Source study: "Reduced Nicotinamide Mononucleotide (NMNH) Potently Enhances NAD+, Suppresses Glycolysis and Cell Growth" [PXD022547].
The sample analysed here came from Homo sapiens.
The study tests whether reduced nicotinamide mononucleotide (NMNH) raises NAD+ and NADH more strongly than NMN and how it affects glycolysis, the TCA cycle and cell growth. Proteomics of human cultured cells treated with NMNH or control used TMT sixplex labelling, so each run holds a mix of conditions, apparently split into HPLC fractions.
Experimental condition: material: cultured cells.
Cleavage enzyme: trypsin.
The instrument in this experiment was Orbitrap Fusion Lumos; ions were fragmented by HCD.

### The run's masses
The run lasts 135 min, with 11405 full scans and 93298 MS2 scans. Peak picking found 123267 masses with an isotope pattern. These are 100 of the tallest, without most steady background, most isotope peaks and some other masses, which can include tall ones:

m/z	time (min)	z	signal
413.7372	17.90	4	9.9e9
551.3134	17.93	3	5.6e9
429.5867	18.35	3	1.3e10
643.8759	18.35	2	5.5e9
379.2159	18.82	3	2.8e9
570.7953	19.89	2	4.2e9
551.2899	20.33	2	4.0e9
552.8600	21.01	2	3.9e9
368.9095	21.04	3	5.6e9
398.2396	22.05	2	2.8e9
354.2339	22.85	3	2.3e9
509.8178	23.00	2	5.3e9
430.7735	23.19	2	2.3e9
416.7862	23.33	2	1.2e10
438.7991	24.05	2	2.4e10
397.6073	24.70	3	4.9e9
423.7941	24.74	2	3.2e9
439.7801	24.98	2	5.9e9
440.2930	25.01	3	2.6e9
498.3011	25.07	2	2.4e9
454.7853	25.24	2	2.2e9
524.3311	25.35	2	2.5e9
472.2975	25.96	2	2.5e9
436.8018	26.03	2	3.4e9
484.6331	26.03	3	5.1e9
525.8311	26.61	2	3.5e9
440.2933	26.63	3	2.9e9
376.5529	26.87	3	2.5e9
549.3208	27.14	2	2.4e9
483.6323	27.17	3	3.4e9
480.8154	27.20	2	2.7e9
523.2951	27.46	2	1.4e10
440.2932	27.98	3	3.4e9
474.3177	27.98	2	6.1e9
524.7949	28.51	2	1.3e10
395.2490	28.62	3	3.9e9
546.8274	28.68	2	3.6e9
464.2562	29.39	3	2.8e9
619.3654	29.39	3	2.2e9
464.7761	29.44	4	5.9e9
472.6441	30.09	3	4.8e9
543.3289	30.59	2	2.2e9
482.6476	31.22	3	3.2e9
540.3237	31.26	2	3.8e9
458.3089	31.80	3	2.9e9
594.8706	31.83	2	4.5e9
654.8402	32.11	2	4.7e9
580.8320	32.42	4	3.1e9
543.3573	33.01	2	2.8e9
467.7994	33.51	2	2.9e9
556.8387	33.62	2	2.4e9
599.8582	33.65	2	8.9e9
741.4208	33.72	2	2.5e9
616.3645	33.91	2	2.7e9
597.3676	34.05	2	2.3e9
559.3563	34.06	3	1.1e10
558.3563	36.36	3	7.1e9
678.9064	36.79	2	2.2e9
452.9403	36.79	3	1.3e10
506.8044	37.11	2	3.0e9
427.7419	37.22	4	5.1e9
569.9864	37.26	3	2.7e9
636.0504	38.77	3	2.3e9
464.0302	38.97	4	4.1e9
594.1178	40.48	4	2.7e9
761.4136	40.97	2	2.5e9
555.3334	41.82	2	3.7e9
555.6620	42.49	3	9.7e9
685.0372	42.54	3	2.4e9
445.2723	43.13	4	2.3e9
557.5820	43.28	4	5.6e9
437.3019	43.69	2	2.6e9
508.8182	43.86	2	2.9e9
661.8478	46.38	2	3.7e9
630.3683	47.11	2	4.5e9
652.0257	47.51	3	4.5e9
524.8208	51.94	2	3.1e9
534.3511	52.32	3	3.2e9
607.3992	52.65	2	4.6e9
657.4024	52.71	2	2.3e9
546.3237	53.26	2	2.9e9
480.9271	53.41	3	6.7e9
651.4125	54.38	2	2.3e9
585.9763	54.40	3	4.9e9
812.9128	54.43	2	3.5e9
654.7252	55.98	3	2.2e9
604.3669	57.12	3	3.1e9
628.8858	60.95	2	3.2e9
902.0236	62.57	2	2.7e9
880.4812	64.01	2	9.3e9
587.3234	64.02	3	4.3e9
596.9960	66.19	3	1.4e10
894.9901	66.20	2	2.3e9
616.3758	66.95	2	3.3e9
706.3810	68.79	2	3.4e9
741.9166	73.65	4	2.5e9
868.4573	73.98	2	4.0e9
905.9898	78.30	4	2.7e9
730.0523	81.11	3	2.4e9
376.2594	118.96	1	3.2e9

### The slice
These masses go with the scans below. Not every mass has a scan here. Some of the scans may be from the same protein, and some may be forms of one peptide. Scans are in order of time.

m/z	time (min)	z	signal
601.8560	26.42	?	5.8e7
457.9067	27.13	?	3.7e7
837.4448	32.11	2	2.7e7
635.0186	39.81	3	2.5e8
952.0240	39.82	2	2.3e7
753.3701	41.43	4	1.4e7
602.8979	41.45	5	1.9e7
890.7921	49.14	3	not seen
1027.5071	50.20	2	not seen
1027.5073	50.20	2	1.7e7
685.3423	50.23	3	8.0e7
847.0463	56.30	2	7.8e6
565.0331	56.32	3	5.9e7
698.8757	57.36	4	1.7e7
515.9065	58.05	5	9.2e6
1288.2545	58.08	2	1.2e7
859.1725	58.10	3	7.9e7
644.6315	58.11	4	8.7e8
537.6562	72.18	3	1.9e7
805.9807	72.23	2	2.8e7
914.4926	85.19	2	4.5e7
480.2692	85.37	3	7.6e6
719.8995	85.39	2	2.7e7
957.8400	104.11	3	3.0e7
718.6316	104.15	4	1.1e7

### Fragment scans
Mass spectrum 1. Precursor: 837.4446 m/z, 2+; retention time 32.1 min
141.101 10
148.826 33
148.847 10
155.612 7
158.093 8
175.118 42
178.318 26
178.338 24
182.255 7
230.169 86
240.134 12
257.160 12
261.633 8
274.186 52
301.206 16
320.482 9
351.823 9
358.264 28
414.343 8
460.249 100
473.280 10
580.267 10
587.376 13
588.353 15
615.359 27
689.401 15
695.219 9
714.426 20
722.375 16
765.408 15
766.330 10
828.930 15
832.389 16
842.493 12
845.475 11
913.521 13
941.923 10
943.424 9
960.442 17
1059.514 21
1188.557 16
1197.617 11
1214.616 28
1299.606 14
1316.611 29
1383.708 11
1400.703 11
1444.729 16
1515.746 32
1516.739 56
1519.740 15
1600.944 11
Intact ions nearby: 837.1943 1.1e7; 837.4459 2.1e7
Annotation: y1+ +R 175.118 | y2+ +V 274.186 | y4+ +GE 460.249 | y7+ +AWD 832.389 | y8+ +Q 960.442 | y9+ +V 1059.514 | y10+ +E 1188.557 | y11+ +Q 1316.611 | b1+ +(+229.16)-K 358.264 | b3+ +QE 615.359 | b4+ +V 714.426 | b5+ +Q 842.493 | b6+ +A 913.521 | b8+ +WD 1214.616 | b10+ +GE 1400.703 | y1-NH3+ 158.093 | y2-NH3+ 257.160 | y8-NH3+ 943.424 | y11-NH3+ 1299.606 | b8-NH3+ 1197.617 | a3+ 587.376 | precursor-NH3++ 828.930 | tag ion 230.169
Call: (+229.16)-KQEVQAWDGEVR
Confidence in the match: 95%
From: Ubiquitin carboxyl-terminal hydrolase 5 (USP5, P45974)

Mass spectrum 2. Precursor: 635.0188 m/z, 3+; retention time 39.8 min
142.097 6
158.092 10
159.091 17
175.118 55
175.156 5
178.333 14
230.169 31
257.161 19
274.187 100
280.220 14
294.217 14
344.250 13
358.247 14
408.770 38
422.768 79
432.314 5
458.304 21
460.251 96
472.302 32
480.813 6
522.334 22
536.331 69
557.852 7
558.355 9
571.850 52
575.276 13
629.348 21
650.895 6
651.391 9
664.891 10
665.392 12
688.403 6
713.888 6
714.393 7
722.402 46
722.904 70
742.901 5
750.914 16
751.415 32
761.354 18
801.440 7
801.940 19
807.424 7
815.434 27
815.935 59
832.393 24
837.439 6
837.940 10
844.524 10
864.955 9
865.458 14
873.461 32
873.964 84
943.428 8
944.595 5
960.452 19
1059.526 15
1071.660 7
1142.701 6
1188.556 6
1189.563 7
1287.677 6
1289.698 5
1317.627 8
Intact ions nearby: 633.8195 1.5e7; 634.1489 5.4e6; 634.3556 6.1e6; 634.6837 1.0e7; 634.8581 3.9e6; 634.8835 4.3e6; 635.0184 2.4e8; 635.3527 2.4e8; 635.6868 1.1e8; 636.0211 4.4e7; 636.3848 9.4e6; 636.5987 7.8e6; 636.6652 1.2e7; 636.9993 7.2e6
Compared with scan 1, the neutral mass is about 229.16 Da heavier. Shared peaks include scan 1's y1+, y2+, y4+, y7+, y8+, y9+ and y10+. Moved by the same mass: that scan's b3+ to 844.524, b5+ to 1071.660, b6+ to 1142.701.
Annotation: y1+ +R 175.118 | y2+ +V 274.187 | y4+ +GE 460.251 | y5+ +D 575.276 | y6+ +W 761.354 | y7+ +A 832.393 | y8+ +Q 960.452 | y9+ +V 1059.526 | y10+ +E 1188.556 | b1++ +(+229.16)-K(+229.16) 294.217 | b2++ +Q 358.247 | b3+ +E 844.524 | b3++ 422.768 | b4++ +V 472.302 | b5+ +Q 1071.660 | b5++ 536.331 | b6+ +A 1142.701 | b6++ 571.850 | b7++ +W 664.891 | b8++ +D 722.402 | b9++ +G 750.914 | b10++ +E 815.434 | y1-NH3+ 158.092 | y2-NH3+ 257.161 | y8-NH3+ 943.428 | b8-NH3++ 713.888 | precursor-NH3+++ 629.348 | Imm-W 159.091 | tag ion 230.169 | b7++ M+1 665.392 | b8-NH3++ M+1 714.393 | b8++ M+1 722.904 | y10+ M+1 1189.563
Call: (+229.16)-K(+229.16)QEVQAWDGEVR
Confidence in the match: 99%
From: Ubiquitin carboxyl-terminal hydrolase 5 (USP5, P45974)

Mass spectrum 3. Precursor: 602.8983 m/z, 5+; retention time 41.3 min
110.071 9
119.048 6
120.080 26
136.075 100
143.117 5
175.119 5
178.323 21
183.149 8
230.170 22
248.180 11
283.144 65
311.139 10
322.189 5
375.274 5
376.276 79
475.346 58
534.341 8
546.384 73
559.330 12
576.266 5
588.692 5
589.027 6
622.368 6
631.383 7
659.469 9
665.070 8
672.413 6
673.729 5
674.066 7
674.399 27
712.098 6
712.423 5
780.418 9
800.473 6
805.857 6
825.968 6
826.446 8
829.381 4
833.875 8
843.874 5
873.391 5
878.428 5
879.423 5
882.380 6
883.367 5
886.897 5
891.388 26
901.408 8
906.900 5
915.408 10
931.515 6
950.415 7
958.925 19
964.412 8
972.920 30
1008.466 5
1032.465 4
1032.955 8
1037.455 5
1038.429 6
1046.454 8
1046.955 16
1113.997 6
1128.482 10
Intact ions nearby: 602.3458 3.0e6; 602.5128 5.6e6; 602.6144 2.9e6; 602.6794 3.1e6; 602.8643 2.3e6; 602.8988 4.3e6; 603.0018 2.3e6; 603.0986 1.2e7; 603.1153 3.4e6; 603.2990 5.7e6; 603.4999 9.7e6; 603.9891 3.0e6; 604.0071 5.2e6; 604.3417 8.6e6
Annotation: y1+ +K(+229.16) 376.276 | y2+ +V 475.346 | y3+ +A 546.384 | y4+ +L 659.469 | b2+ +YF 311.139 | b19++ 1046.454 | b19-H2O++ 1037.455 | a2+ 283.144 | Imm-H 110.071 | Imm-F 120.080 | Imm-Y 136.075 | tag ion 230.170 | b19++ M+1 1046.955
Call: YFDGSGGNNHAVEHYRETGYPLAVK(+229.16)
Confidence in the match: 90%
From: Ubiquitin carboxyl-terminal hydrolase 5 (USP5, P45974)

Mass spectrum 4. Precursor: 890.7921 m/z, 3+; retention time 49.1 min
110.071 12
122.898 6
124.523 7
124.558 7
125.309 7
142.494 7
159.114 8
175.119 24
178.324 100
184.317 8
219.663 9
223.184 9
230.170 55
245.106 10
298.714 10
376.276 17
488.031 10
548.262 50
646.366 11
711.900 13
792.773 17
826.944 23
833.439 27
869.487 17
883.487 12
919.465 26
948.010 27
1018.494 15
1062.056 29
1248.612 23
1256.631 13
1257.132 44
Annotation: y1+ +R 175.119 | y4+ +MNQ 548.262 | y8+ 1018.494 | y10+ +TE 1248.612 | y13++ +K(+229.16)TM 919.465 | b5+ 833.439 | b7++ +K(+229.16)T 646.366 | b8++ +M 711.900 | b10++ +TE 826.944 | b11++ +L 883.487 | b12++ +E 948.010 | b14++ +ID 1062.056 | tag ion 230.170
Call: MQK(+229.16)TDK(+229.16)TMTELEIDMNQR
Confidence in the match: 90%
From: Ubiquitin carboxyl-terminal hydrolase 5 (USP5, P45974)

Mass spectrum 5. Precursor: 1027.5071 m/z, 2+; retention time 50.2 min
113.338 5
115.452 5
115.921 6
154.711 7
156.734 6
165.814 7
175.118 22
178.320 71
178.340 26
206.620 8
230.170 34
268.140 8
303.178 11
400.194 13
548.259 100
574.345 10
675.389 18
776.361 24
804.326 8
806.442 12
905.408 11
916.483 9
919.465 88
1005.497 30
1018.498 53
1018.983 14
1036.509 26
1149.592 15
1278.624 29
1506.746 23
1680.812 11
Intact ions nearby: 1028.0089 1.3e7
Relative to scan 4, this peptide measures about 616.35 Da lighter. Shared peaks include scan 4's y1+, y4+, y8+ and y13++.
Annotation: y1+ +R 175.118 | y2+ +Q 303.178 | y4+ +MN 548.259 | y6+ +ID 776.361 | y7+ +E 905.408 | y8+ +L 1018.498 | y13++ 919.465 | b3+ +TDK(+229.16) 574.345 | b4+ +T 675.389 | b5+ +M 806.442 | b7+ +TE 1036.509 | b8+ +L 1149.592 | b9+ +E 1278.624 | b11+ +ID 1506.746 | y3-NH3+ 400.194 | precursor-NH3++ 1018.983 | tag ion 230.170
Call: TDK(+229.16)TMTELEIDMNQR
Confidence in the match: 99%
From: Ubiquitin carboxyl-terminal hydrolase 5 (USP5, P45974)

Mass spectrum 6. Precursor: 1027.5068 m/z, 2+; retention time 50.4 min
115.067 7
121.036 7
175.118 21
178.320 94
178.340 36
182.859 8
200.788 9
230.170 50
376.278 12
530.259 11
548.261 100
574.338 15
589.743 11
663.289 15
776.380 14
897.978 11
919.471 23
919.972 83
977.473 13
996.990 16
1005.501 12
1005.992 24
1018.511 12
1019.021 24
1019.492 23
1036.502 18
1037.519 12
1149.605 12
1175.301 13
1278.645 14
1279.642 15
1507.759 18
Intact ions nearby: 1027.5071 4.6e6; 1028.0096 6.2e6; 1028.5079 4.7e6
Same precursor as scan 5 and at about the same time. Recurring here: scan 5's b3+, b7+, b8+, b9+, y1+, y4+, y8+ and y13++.
Annotation: y1+ +R 175.118 | y4+ +MNQ 548.261 | y5+ +D 663.289 | y6+ +I 776.380 | y8+ +LE 1018.511 | y13++ 919.471 | b3+ +TDK(+229.16) 574.338 | b7+ 1036.502 | b8+ +L 1149.605 | b9+ +E 1278.645 | b7-NH3+ 1019.492 | tag ion 230.170 | b9+ M+1 1279.642
Call: TDK(+229.16)TMTELEIDMNQR
Confidence in the match: 99%
From: Ubiquitin carboxyl-terminal hydrolase 5 (USP5, P45974)

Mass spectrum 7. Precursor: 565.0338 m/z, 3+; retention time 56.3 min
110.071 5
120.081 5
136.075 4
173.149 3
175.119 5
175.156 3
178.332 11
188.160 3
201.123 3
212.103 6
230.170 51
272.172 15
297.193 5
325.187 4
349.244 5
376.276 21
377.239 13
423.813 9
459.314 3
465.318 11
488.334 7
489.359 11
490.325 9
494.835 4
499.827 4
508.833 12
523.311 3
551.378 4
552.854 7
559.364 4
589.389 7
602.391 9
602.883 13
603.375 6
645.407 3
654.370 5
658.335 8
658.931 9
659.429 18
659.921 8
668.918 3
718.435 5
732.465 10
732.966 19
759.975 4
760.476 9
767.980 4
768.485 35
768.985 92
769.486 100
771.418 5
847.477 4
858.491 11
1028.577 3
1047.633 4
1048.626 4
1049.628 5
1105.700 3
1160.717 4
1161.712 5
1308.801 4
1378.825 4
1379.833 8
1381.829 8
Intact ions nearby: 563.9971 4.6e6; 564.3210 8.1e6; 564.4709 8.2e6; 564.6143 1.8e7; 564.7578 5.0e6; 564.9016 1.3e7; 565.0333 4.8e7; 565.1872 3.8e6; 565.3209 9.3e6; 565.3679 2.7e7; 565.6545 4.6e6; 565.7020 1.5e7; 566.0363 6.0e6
Annotation: y1+ +K(+229.16) 376.276 | y2+ +I 489.359 | y3++ +K(+229.16) 423.813 | y4++ +E 488.334 | y5++ +E 552.854 | y6++ +V 602.391 | y7++ +L 658.931 | b1+ +(+229.16)-F 377.239 | b2+ +L 490.325 | b3+ +V 589.389 | b4+ +E 718.435 | b5+ +E 847.477 | a1+ 349.244 | precursor-NH3+++ 559.364 | Imm-F 120.081 | tag ion 230.170
Call: (+229.16)-FLVEEK(+229.16)IK(+229.16)
Confidence in the match: 99%
From: Ubiquitin carboxyl-terminal hydrolase 5 (USP5, P45974)

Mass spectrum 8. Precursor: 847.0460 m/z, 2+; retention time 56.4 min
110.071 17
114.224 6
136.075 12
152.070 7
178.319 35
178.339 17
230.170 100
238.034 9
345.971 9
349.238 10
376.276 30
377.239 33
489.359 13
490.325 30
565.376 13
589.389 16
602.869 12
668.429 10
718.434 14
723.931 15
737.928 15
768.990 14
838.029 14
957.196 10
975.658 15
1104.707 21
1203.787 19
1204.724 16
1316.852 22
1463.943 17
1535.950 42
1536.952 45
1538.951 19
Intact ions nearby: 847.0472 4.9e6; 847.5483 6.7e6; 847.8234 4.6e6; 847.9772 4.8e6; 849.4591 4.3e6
The same neutral mass as scan 7, in a different charge state and at about the same time. Recurring here: that scan's b1+, b2+, b3+, b4+, y1+ and y2+.
Annotation: y1+ +K(+229.16) 376.276 | y2+ +I 489.359 | y4+ +EK(+229.16) 975.658 | y5+ +E 1104.707 | y6+ +V 1203.787 | y7+ +L 1316.852 | b1+ +(+229.16)-F 377.239 | b2+ +L 490.325 | b3+ +V 589.389 | b4+ +E 718.434 | b6+ +EK(+229.16) 1204.724 | b6++ 602.869 | a1+ 349.238 | precursor-H2O++ 838.029 | tag ion 230.170
Call: (+229.16)-FLVEEK(+229.16)IK(+229.16)
Confidence in the match: 99%
From: Ubiquitin carboxyl-terminal hydrolase 5 (USP5, P45974)

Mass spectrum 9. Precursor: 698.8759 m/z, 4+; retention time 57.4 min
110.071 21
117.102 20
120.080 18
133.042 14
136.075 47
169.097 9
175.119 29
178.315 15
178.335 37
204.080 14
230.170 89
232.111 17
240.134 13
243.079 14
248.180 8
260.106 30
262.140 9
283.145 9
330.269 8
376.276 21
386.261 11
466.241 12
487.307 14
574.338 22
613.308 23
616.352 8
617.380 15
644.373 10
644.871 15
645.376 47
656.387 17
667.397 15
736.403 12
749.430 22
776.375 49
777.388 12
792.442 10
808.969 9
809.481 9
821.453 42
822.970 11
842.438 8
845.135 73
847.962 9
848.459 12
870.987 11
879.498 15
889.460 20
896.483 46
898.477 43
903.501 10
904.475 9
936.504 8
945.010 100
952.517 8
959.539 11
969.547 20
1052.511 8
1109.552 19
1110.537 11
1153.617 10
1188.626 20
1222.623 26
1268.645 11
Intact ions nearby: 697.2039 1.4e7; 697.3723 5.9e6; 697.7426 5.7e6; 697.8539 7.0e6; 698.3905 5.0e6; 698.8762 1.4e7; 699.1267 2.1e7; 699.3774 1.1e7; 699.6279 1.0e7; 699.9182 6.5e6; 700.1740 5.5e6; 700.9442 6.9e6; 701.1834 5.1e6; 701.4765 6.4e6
Annotation: y1+ +R 175.119 | y3+ +YQ 466.241 | y4+ +F 613.308 | y5+ +Y 776.375 | y6+ +I 889.460 | y7+ +Y 1052.511 | y8+ +G 1109.552 | y9+ +L 1222.623 | y11++ +K(+229.16)D 847.962 | y12++ +P 896.483 | y13++ +P 945.010 | y14+++ +K(+229.16) 749.430 | y15+++ +E 792.442 | y16+++ +S 821.453 | y17+++ +A 845.135 | y18+++ +C(+57.02) 898.477 | b2+ +VC(+57.02) 260.106 | b6+ 904.475 | b12++ 870.987 | b13++ +Y 952.517 | y13-NH3++ 936.504 | a2+ 232.111 | internal-EK(+229.16) 487.307 | internal-SEK(+229.16) 574.338 | internal-ASEK(+229.16) 645.376 | internal-PPK(+229.16)D 667.397 | Imm-F 120.080 | Imm-C(cam) 133.042 | Imm-Y 136.075 | tag ion 230.170 | y11++ M+1 848.459
Call: VC(+57.02)ASEK(+229.16)PPK(+229.16)DLGYIYFYQR
Confidence in the match: 99%
From: Ubiquitin carboxyl-terminal hydrolase 5 (USP5, P45974)

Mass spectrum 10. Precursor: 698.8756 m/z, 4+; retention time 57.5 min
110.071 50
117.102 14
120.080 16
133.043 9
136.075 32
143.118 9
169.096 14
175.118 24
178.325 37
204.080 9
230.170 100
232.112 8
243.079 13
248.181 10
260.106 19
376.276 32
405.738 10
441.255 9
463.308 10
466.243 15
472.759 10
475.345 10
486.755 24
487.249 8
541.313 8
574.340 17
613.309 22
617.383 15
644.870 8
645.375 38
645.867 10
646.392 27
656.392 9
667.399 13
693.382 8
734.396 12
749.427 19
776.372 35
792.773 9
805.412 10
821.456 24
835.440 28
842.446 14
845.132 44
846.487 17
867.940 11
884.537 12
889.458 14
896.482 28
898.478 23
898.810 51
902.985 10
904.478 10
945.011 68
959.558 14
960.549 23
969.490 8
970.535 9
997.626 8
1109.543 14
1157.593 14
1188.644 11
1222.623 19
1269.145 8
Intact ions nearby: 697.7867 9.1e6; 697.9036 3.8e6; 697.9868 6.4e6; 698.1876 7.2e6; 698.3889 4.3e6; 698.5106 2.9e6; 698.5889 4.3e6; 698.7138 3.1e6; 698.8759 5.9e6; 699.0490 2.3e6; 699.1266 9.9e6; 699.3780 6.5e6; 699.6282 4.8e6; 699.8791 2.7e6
The same precursor as scan 9 and at about the same time. The peaks in common include that scan's y8+, y9+, y12++, y13++, y14+++, y16+++, y17+++ and y18+++.
Annotation: y1+ +R 175.118 | y3+ +YQ 466.243 | y4+ +F 613.309 | y5+ +Y 776.372 | y6+ +I 889.458 | y8+ +GY 1109.543 | y9+ +L 1222.623 | y12++ +PK(+229.16)D 896.482 | y13++ +P 945.011 | y14+++ +K(+229.16) 749.427 | y16+++ +SE 821.456 | y17+++ +A 845.132 | y18+++ +C(+57.02) 898.478 | b2+ +VC(+57.02) 260.106 | b6+ 904.478 | a2+ 232.112 | internal-SEK(+229.16) 574.340 | internal-ASEK(+229.16) 645.375 | internal-PPK(+229.16)D 667.399 | Imm-F 120.080 | Imm-C(cam) 133.043 | Imm-Y 136.075 | tag ion 230.170 | y18+++ M+1 898.810
Call: VC(+57.02)ASEK(+229.16)PPK(+229.16)DLGYIYFYQR
Confidence in the match: 99%
From: Ubiquitin carboxyl-terminal hydrolase 5 (USP5, P45974)

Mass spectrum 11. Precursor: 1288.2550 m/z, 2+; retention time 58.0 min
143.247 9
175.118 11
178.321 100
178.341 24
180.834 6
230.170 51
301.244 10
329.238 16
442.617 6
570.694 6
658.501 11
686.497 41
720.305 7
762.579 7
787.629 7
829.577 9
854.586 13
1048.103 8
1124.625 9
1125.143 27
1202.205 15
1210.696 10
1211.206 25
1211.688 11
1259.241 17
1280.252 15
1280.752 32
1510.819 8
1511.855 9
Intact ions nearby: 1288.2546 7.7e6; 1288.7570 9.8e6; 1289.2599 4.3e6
Annotation: y1+ +R 175.118 | y5+ 829.577 | b1+ +(+229.16)-V 329.238 | b2+ +K(+229.16) 686.497 | b4+ +PA 854.586 | a1+ 301.244 | a2+ 658.501 | tag ion 230.170
Call: (+229.16)-VK(+229.16)PAPDETSFSEALLK(+229.16)R
Confidence in the match: 90%
From: Interleukin enhancer-binding factor 2 (ILF2, Q12905)

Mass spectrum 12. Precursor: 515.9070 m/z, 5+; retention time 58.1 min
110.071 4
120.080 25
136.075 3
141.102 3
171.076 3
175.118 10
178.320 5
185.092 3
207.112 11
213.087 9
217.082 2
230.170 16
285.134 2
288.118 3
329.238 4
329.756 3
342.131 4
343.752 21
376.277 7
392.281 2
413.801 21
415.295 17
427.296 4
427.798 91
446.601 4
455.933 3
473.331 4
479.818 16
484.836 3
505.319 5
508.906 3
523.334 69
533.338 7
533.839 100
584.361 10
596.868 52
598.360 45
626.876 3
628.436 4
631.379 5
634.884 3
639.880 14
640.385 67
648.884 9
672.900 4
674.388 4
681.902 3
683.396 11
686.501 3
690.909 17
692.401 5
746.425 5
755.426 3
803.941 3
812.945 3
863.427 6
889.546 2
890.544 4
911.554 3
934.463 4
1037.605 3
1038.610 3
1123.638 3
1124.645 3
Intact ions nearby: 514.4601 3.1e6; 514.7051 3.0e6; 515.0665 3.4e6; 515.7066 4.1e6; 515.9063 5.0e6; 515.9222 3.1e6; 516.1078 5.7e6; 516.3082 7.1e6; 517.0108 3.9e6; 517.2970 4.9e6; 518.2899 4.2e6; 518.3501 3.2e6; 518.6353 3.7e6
Same neutral mass as scan 11, at another charge and at about the same time. Recurring here: that scan's b1+, b2+ and y1+.
Annotation: y1+ +R 175.118 | y5++ 415.295 | y6++ +E 479.818 | y7++ +S 523.334 | y8++ +F 596.868 | y9++ +S 640.385 | y10++ +T 690.909 | y11++ +E 755.426 | y12++ +D 812.945 | b1+ +(+229.16)-V 329.238 | b2+ +K(+229.16) 686.501 | b2++ 343.752 | b3++ +P 392.281 | b4++ +A 427.798 | b6++ +PD 533.839 | b7++ +E 598.360 | b8++ +T 648.884 | b9++ +S 692.401 | y3-NH3+ 628.436 | y9-H2O++ 631.379 | y10-H2O++ 681.902 | y11-H2O++ 746.425 | y12-H2O++ 803.941 | b8-H2O++ 639.880 | b9-H2O++ 683.396 | internal-PD-CO 185.092 | internal-PD 213.087 | internal-SE 217.082 | internal-SEA 288.118 | internal-PDE 342.131 | Imm-F 120.080 | tag ion 230.170
Call: (+229.16)-VK(+229.16)PAPDETSFSEALLK(+229.16)R
Confidence in the match: 99%
From: Interleukin enhancer-binding factor 2 (ILF2, Q12905)

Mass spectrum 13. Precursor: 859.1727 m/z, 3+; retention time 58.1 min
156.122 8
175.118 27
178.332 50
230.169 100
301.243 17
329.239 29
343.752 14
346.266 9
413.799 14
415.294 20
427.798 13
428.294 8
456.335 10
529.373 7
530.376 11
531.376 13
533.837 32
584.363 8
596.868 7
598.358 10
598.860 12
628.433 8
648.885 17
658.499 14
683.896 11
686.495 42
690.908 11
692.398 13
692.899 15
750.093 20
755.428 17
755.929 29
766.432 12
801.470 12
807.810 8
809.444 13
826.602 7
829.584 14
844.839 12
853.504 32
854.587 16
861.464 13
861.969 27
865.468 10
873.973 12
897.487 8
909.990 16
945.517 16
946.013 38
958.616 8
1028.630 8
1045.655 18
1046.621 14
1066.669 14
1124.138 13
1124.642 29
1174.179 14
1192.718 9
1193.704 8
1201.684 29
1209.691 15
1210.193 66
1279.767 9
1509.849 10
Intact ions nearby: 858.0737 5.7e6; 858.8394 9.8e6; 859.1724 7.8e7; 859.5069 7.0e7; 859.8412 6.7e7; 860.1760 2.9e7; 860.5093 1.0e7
Same neutral mass as scan 11, at another charge and at about the same time. Shared peaks include scan 11's b1+, b2+, b4+, y1+ and y5+.
Annotation: y1+ +R 175.118 | y5+ 829.584 | y5++ 415.294 | y6+ +E 958.616 | y7+ +S 1045.655 | y8+ +F 1192.718 | y8++ 596.868 | y9+ +S 1279.767 | y10++ +T 690.908 | y11+ +E 1509.849 | y11++ 755.428 | y13++ +PD 861.464 | y15++ +PA 945.517 | y16++ +K(+229.16) 1124.138 | b1+ +(+229.16)-V 329.239 | b2+ +K(+229.16) 686.495 | b2++ 343.752 | b4+ +PA 854.587 | b4++ 427.798 | b6+ +PD 1066.669 | b6++ 533.837 | b7++ +E 598.358 | b8++ +T 648.885 | b9++ +S 692.398 | b11++ +FS 809.444 | b12++ +E 873.973 | y3-NH3+ 628.433 | y7-NH3+ 1028.630 | b9-NH3++ 683.896 | b12-NH3++ 865.468 | a1+ 301.243 | a2+ 658.499 | precursor-NH3+++ 853.504 | tag ion 230.169 | b7++ M+1 598.860 | b9++ M+1 692.899 | y11++ M+1 755.929 | y16++ M+1 1124.642
Call: (+229.16)-VK(+229.16)PAPDETSFSEALLK(+229.16)R
Confidence in the match: 99%
From: Interleukin enhancer-binding factor 2 (ILF2, Q12905)

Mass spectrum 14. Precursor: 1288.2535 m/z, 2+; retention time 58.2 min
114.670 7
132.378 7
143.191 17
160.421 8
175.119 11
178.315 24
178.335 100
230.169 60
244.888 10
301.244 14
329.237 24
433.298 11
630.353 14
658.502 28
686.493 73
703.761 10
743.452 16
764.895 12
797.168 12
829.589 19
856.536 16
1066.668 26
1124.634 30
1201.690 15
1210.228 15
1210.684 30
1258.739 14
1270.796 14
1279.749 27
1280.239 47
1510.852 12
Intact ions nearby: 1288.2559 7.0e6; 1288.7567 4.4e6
Same precursor as scan 11 and at about the same time. Recurring here: scan 11's b1+, b2+, y1+ and y5+.
Annotation: y1+ +R 175.119 | y5+ 829.589 | y9+ 1279.749 | b1+ +(+229.16)-V 329.237 | b2+ +K(+229.16) 686.493 | b6+ 1066.668 | a1+ 301.244 | a2+ 658.502 | tag ion 230.169
Call: (+229.16)-VK(+229.16)PAPDETSFSEALLK(+229.16)R
Confidence in the match: 90%
From: Interleukin enhancer-binding factor 2 (ILF2, Q12905)

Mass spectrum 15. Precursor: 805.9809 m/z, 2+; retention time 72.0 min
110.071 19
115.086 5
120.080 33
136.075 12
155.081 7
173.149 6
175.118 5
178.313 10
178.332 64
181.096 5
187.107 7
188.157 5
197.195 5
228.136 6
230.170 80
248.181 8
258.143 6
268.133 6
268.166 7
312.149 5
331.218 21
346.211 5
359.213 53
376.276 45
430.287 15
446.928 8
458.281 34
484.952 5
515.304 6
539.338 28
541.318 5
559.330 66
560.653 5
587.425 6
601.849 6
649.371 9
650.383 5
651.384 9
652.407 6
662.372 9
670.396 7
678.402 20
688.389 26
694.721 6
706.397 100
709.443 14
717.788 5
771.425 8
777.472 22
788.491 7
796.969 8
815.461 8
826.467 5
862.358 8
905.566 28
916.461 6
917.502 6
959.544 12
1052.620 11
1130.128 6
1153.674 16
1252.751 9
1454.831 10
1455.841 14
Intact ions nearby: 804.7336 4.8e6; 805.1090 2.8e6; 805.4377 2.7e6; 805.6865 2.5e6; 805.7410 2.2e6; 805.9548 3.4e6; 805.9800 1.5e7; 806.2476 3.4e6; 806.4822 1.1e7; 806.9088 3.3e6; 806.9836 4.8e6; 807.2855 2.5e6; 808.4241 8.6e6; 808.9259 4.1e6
Annotation: y1+ +K(+229.16) 376.276 | y2+ +Y 539.338 | y4+ +GL 709.443 | y6+ +VP 905.566 | y8+ +TF 1153.674 | y9+ +V 1252.751 | b1+ +(+229.16)-E 359.213 | b2+ +V 458.281 | b3+ +T 559.330 | b4+ +F 706.397 | b7+ +VPG 959.544 | b3-H2O+ 541.318 | b4-H2O+ 688.389 | a1+ 331.218 | a2+ 430.287 | a4+ 678.402 | precursor-H2O++ 796.969 | internal-PG 155.081 | internal-PGL 268.166 | Imm-F 120.080 | Imm-Y 136.075 | tag ion 230.170
Call: (+229.16)-EVTFVPGLYK(+229.16)
Confidence in the match: 99%
From: DNA topoisomerase 2-alpha (TOP2A, P11388) (or a close relative)

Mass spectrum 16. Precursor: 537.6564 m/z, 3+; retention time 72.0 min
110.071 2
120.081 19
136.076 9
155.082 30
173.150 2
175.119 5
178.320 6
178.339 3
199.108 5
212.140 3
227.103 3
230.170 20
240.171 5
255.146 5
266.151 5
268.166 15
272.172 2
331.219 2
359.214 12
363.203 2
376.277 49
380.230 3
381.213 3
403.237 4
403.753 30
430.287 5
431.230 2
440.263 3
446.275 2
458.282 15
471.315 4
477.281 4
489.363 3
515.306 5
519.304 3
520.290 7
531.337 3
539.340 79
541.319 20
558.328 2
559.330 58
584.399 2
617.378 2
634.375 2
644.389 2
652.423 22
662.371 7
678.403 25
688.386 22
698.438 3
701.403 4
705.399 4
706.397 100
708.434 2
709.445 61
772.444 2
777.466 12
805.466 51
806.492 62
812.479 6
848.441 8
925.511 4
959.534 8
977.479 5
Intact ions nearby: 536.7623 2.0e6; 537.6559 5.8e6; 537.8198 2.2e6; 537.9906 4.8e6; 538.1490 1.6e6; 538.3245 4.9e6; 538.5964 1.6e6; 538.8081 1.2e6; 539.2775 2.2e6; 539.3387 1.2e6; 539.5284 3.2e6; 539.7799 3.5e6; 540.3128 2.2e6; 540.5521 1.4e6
Same neutral mass as scan 15, at another charge and at about the same time. Shared peaks include scan 15's b1+, b2+, b3+, b4+, b7+, y1+, y2+ and y4+.
Annotation: y1+ +K(+229.16) 376.277 | y2+ +Y 539.340 | y3+ +L 652.423 | y4+ +G 709.445 | y5+ +P 806.492 | y5++ 403.753 | b1+ +(+229.16)-E 359.214 | b2+ +V 458.282 | b3+ +T 559.330 | b4+ +F 706.397 | b5+ +V 805.466 | b7+ +PG 959.534 | b3-H2O+ 541.319 | b4-H2O+ 688.386 | a1+ 331.219 | a2+ 430.287 | a3+ 531.337 | a4+ 678.403 | a5+ 777.466 | internal-PG 155.082 | internal-PGL 268.166 | internal-PGLY 431.230 | Imm-F 120.081 | Imm-Y 136.076 | tag ion 230.170
Call: (+229.16)-EVTFVPGLYK(+229.16)
Confidence in the match: 99%
From: DNA topoisomerase 2-alpha (TOP2A, P11388) (or a close relative)

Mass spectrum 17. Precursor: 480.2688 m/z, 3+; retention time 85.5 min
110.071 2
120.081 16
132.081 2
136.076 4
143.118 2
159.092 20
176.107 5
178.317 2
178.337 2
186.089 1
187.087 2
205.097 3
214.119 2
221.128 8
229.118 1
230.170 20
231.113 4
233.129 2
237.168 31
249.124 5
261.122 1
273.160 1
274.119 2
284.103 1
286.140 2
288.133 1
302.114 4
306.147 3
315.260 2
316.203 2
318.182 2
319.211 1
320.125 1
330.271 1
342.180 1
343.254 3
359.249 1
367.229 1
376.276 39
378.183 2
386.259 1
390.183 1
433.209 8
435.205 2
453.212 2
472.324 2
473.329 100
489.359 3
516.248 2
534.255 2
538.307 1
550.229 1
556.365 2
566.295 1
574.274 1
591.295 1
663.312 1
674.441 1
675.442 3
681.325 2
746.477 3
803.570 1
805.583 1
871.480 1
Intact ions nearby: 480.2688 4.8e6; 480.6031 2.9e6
Annotation: y1+ +K(+229.16) 376.276 | y2+ +P 473.329 | y2++ 237.168 | b2+ +FT 249.124 | b4+ +FG 453.212 | b5+ +L 566.295 | b6+ +D 681.325 | y1-NH3+ 359.249 | b2-H2O+ 231.113 | b3-H2O+ 378.183 | b4-H2O+ 435.205 | b6-H2O+ 663.312 | a2+ 221.128 | internal-FG 205.097 | internal-LD 229.118 | internal-DW-CO 274.119 | internal-GLD 286.140 | internal-TFG-H2O 288.133 | internal-DW 302.114 | internal-TFG 306.147 | internal-FGL 318.182 | internal-FGLD 433.209 | Imm-F 120.081 | Imm-W 159.092 | tag ion 230.170
Call: FTFGLDWVPK(+229.16)
Confidence in the match: 99%
From: Ubiquitin carboxyl-terminal hydrolase 5 (USP5, P45974) (or a close relative)

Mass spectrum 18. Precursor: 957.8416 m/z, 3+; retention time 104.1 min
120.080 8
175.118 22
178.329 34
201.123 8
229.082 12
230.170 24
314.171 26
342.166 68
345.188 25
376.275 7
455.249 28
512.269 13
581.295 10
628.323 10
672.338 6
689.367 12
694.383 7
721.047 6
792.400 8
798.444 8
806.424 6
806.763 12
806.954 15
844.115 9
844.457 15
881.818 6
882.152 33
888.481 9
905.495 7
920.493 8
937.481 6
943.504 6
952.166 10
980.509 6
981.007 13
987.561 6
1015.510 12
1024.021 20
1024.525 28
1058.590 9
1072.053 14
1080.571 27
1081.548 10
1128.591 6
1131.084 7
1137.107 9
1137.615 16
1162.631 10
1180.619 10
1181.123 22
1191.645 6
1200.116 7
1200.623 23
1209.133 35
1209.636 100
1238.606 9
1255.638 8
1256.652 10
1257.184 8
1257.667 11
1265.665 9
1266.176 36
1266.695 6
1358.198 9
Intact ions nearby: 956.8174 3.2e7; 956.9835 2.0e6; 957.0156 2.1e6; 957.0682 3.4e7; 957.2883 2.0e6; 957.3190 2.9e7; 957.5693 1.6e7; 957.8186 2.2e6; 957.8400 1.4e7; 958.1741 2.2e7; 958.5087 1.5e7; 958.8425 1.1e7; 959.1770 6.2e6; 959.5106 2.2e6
Annotation: y1+ +R 175.118 | y5+ 689.367 | y5++ 345.188 | y11+ 1255.638 | y11++ 628.323 | y12++ +K(+229.16) 806.954 | y15++ +SME 980.509 | y16++ +S 1024.021 | y17++ +L 1080.571 | y18++ +I 1137.107 | y19++ +S 1180.619 | y20++ +G 1209.133 | y21++ +L 1265.665 | y21+++ 844.115 | y22+++ +L 881.818 | b2+ +(+42.01)-AD 229.082 | b3+ +L 342.166 | b4+ +L 455.249 | b5+ +G 512.269 | y5-NH3+ 672.338 | y11-NH3+ 1238.606 | y12-NH3++ 798.444 | y16-NH3++ 1015.510 | y17-NH3++ 1072.053 | y18-NH3++ 1128.591 | y20-NH3++ 1200.623 | b6-H2O+ 581.295 | b7-H2O+ 694.383 | a3+ 314.171 | precursor-NH3+++ 952.166 | internal-SI 201.123 | tag ion 230.170 | y21+++ M+1 844.457 | y15++ M+1 981.007 | y16++ M+1 1024.525 | y18++ M+1 1137.615 | y19++ M+1 1181.123
Call: (+42.01)-ADLLGSILSSMEK(+229.16)PPSLGDQETRR
Confidence in the match: 99%
From: Sperm-associated antigen 7 (SPAG7, O75391)

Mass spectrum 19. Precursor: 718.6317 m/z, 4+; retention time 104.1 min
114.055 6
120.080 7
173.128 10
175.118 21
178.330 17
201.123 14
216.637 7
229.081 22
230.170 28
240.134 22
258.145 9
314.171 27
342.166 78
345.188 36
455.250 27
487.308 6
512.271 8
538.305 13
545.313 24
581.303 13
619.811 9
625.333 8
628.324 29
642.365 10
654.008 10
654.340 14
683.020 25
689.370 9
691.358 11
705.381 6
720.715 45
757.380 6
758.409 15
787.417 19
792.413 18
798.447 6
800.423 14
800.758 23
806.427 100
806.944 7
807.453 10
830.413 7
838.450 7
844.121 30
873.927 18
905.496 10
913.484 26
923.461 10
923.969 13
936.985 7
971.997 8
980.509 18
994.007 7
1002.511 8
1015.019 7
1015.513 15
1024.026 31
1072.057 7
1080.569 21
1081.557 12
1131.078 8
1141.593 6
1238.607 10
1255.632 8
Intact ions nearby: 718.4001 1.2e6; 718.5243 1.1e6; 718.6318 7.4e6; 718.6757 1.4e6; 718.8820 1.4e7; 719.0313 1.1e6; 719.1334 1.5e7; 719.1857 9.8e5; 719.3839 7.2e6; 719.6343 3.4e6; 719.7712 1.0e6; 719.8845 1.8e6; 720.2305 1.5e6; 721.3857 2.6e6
The same neutral mass as scan 18, in a different charge state and at about the same time. Recurring here: scan 18's y5++, y11+, y11++, y12++, y15++, y16++, y17++ and y21+++.
Annotation: y1+ +R 175.118 | y3++ +TR 216.637 | y5+ +QE 689.370 | y5++ 345.188 | y11+ 1255.632 | y11++ 628.324 | y12++ +K(+229.16) 806.944 | y12+++ 538.305 | y14++ +ME 936.985 | y15++ +S 980.509 | y15+++ 654.008 | y16++ +S 1024.026 | y16+++ 683.020 | y17++ +L 1080.569 | y17+++ 720.715 | y18+++ +I 758.409 | y19+++ +S 787.417 | y20+++ +G 806.427 | y21+++ +L 844.121 | b1+ +(+42.01)-A 114.055 | b2+ +D 229.081 | b3+ +L 342.166 | b4+ +L 455.250 | b5+ +G 512.271 | y11-NH3+ 1238.607 | y11-NH3++ 619.811 | y12-NH3++ 798.447 | y15-NH3++ 971.997 | y16-H2O++ 1015.019 | y16-NH3++ 1015.513 | y17-NH3++ 1072.057 | b8-H2O+ 807.453 | b13-NH3++ 800.423 | a3+ 314.171 | internal-SI-CO 173.128 | internal-SI 201.123 | internal-LGS-H2O 240.134 | internal-LGS 258.145 | internal-EK(+229.16) 487.308 | internal-SMEK(+229.16) 705.381 | tag ion 230.170 | y15+++ M+1 654.340
Call: (+42.01)-ADLLGSILSSMEK(+229.16)PPSLGDQETRR
Confidence in the match: 99%
From: Sperm-associated antigen 7 (SPAG7, O75391)

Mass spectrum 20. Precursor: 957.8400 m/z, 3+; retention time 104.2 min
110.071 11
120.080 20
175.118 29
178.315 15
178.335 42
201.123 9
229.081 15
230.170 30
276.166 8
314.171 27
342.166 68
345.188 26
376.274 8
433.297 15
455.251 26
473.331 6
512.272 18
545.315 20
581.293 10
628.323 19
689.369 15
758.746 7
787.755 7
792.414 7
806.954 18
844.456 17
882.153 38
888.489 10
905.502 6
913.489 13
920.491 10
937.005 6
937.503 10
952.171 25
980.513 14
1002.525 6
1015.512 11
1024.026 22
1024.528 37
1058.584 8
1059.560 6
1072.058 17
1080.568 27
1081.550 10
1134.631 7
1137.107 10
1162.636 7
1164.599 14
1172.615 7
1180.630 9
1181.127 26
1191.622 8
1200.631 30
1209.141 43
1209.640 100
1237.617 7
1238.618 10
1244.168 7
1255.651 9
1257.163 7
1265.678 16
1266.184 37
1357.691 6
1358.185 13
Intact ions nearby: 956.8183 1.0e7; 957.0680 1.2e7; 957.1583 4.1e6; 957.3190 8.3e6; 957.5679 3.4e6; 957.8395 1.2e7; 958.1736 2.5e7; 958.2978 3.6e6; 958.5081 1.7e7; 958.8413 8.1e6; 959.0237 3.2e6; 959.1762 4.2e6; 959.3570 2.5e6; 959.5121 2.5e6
Same neutral mass as scan 19, at another charge and at about the same time. The peaks in common include that scan's y5++, y11+, y11++, y12++, y14++, y15++, y16++ and y17++.
Annotation: y1+ +R 175.118 | y5+ 689.369 | y5++ 345.188 | y11+ 1255.651 | y11++ 628.323 | y12++ +K(+229.16) 806.954 | y14++ +ME 937.005 | y15++ +S 980.513 | y16++ +S 1024.026 | y17++ +L 1080.568 | y18++ +I 1137.107 | y19++ +S 1180.630 | y20++ +G 1209.141 | y21++ +L 1265.678 | b2+ +(+42.01)-AD 229.081 | b3+ +L 342.166 | b4+ +L 455.251 | b5+ +G 512.272 | y11-H2O+ 1237.617 | y11-NH3+ 1238.618 | y16-NH3++ 1015.512 | y17-NH3++ 1072.058 | y20-NH3++ 1200.631 | y21-NH3++ 1257.163 | b6-H2O+ 581.293 | a3+ 314.171 | precursor-NH3+++ 952.171 | internal-SI 201.123 | tag ion 230.170 | y14++ M+1 937.503 | y16++ M+1 1024.528 | y20++ M+1 1209.640 | y21++ M+1 1266.184
Call: (+42.01)-ADLLGSILSSMEK(+229.16)PPSLGDQETRR
Confidence in the match: 99%
From: Sperm-associated antigen 7 (SPAG7, O75391)

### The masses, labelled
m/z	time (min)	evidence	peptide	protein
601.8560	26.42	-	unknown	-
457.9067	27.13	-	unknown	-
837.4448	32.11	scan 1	(+229.16)-KQEVQAWDGEVR	USP5
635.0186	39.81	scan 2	(+229.16)-K(+229.16)QEVQAWDGEVR	USP5
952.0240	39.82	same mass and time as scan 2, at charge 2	(+229.16)-K(+229.16)QEVQAWDGEVR	USP5
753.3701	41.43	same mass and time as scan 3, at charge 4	YFDGSGGNNHAVEHYRETGYPLAVK(+229.16)	USP5
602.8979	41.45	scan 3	YFDGSGGNNHAVEHYRETGYPLAVK(+229.16)	USP5
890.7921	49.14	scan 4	MQK(+229.16)TDK(+229.16)TMTELEIDMNQR	USP5
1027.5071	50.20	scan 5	TDK(+229.16)TMTELEIDMNQR	USP5
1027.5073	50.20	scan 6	TDK(+229.16)TMTELEIDMNQR	USP5
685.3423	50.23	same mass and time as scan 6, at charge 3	TDK(+229.16)TMTELEIDMNQR	USP5
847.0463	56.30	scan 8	(+229.16)-FLVEEK(+229.16)IK(+229.16)	USP5
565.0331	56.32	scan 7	(+229.16)-FLVEEK(+229.16)IK(+229.16)	USP5
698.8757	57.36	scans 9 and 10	VC(+57.02)ASEK(+229.16)PPK(+229.16)DLGYIYFYQR	USP5
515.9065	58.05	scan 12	(+229.16)-VK(+229.16)PAPDETSFSEALLK(+229.16)R	ILF2
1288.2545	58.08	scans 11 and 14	(+229.16)-VK(+229.16)PAPDETSFSEALLK(+229.16)R	ILF2
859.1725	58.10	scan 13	(+229.16)-VK(+229.16)PAPDETSFSEALLK(+229.16)R	ILF2
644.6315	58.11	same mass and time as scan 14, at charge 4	(+229.16)-VK(+229.16)PAPDETSFSEALLK(+229.16)R	ILF2
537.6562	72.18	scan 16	(+229.16)-EVTFVPGLYK(+229.16)	TOP2A (or a close relative)
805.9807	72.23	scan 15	(+229.16)-EVTFVPGLYK(+229.16)	TOP2A (or a close relative)
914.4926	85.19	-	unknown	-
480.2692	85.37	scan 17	FTFGLDWVPK(+229.16)	USP5 (or a close relative)
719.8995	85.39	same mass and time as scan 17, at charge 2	FTFGLDWVPK(+229.16)	USP5 (or a close relative)
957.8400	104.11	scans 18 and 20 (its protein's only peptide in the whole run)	(+42.01)-ADLLGSILSSMEK(+229.16)PPSLGDQETRR	SPAG7 (rests on one peptide)
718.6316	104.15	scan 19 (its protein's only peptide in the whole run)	(+42.01)-ADLLGSILSSMEK(+229.16)PPSLGDQETRR	SPAG7 (rests on one peptide)

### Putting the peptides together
- Scans 1, 2, 3, 4, 5, 6, 7, 8, 9, 10 and 17: 7 peptides of Ubiquitin carboxyl-terminal hydrolase 5 (USP5, P45974). These scans cover residues 163-174, 223-247, 286-303, 463-470, 576-585 and 837-855 of its 858 residues. 1 of the peptides could also come from a close relative.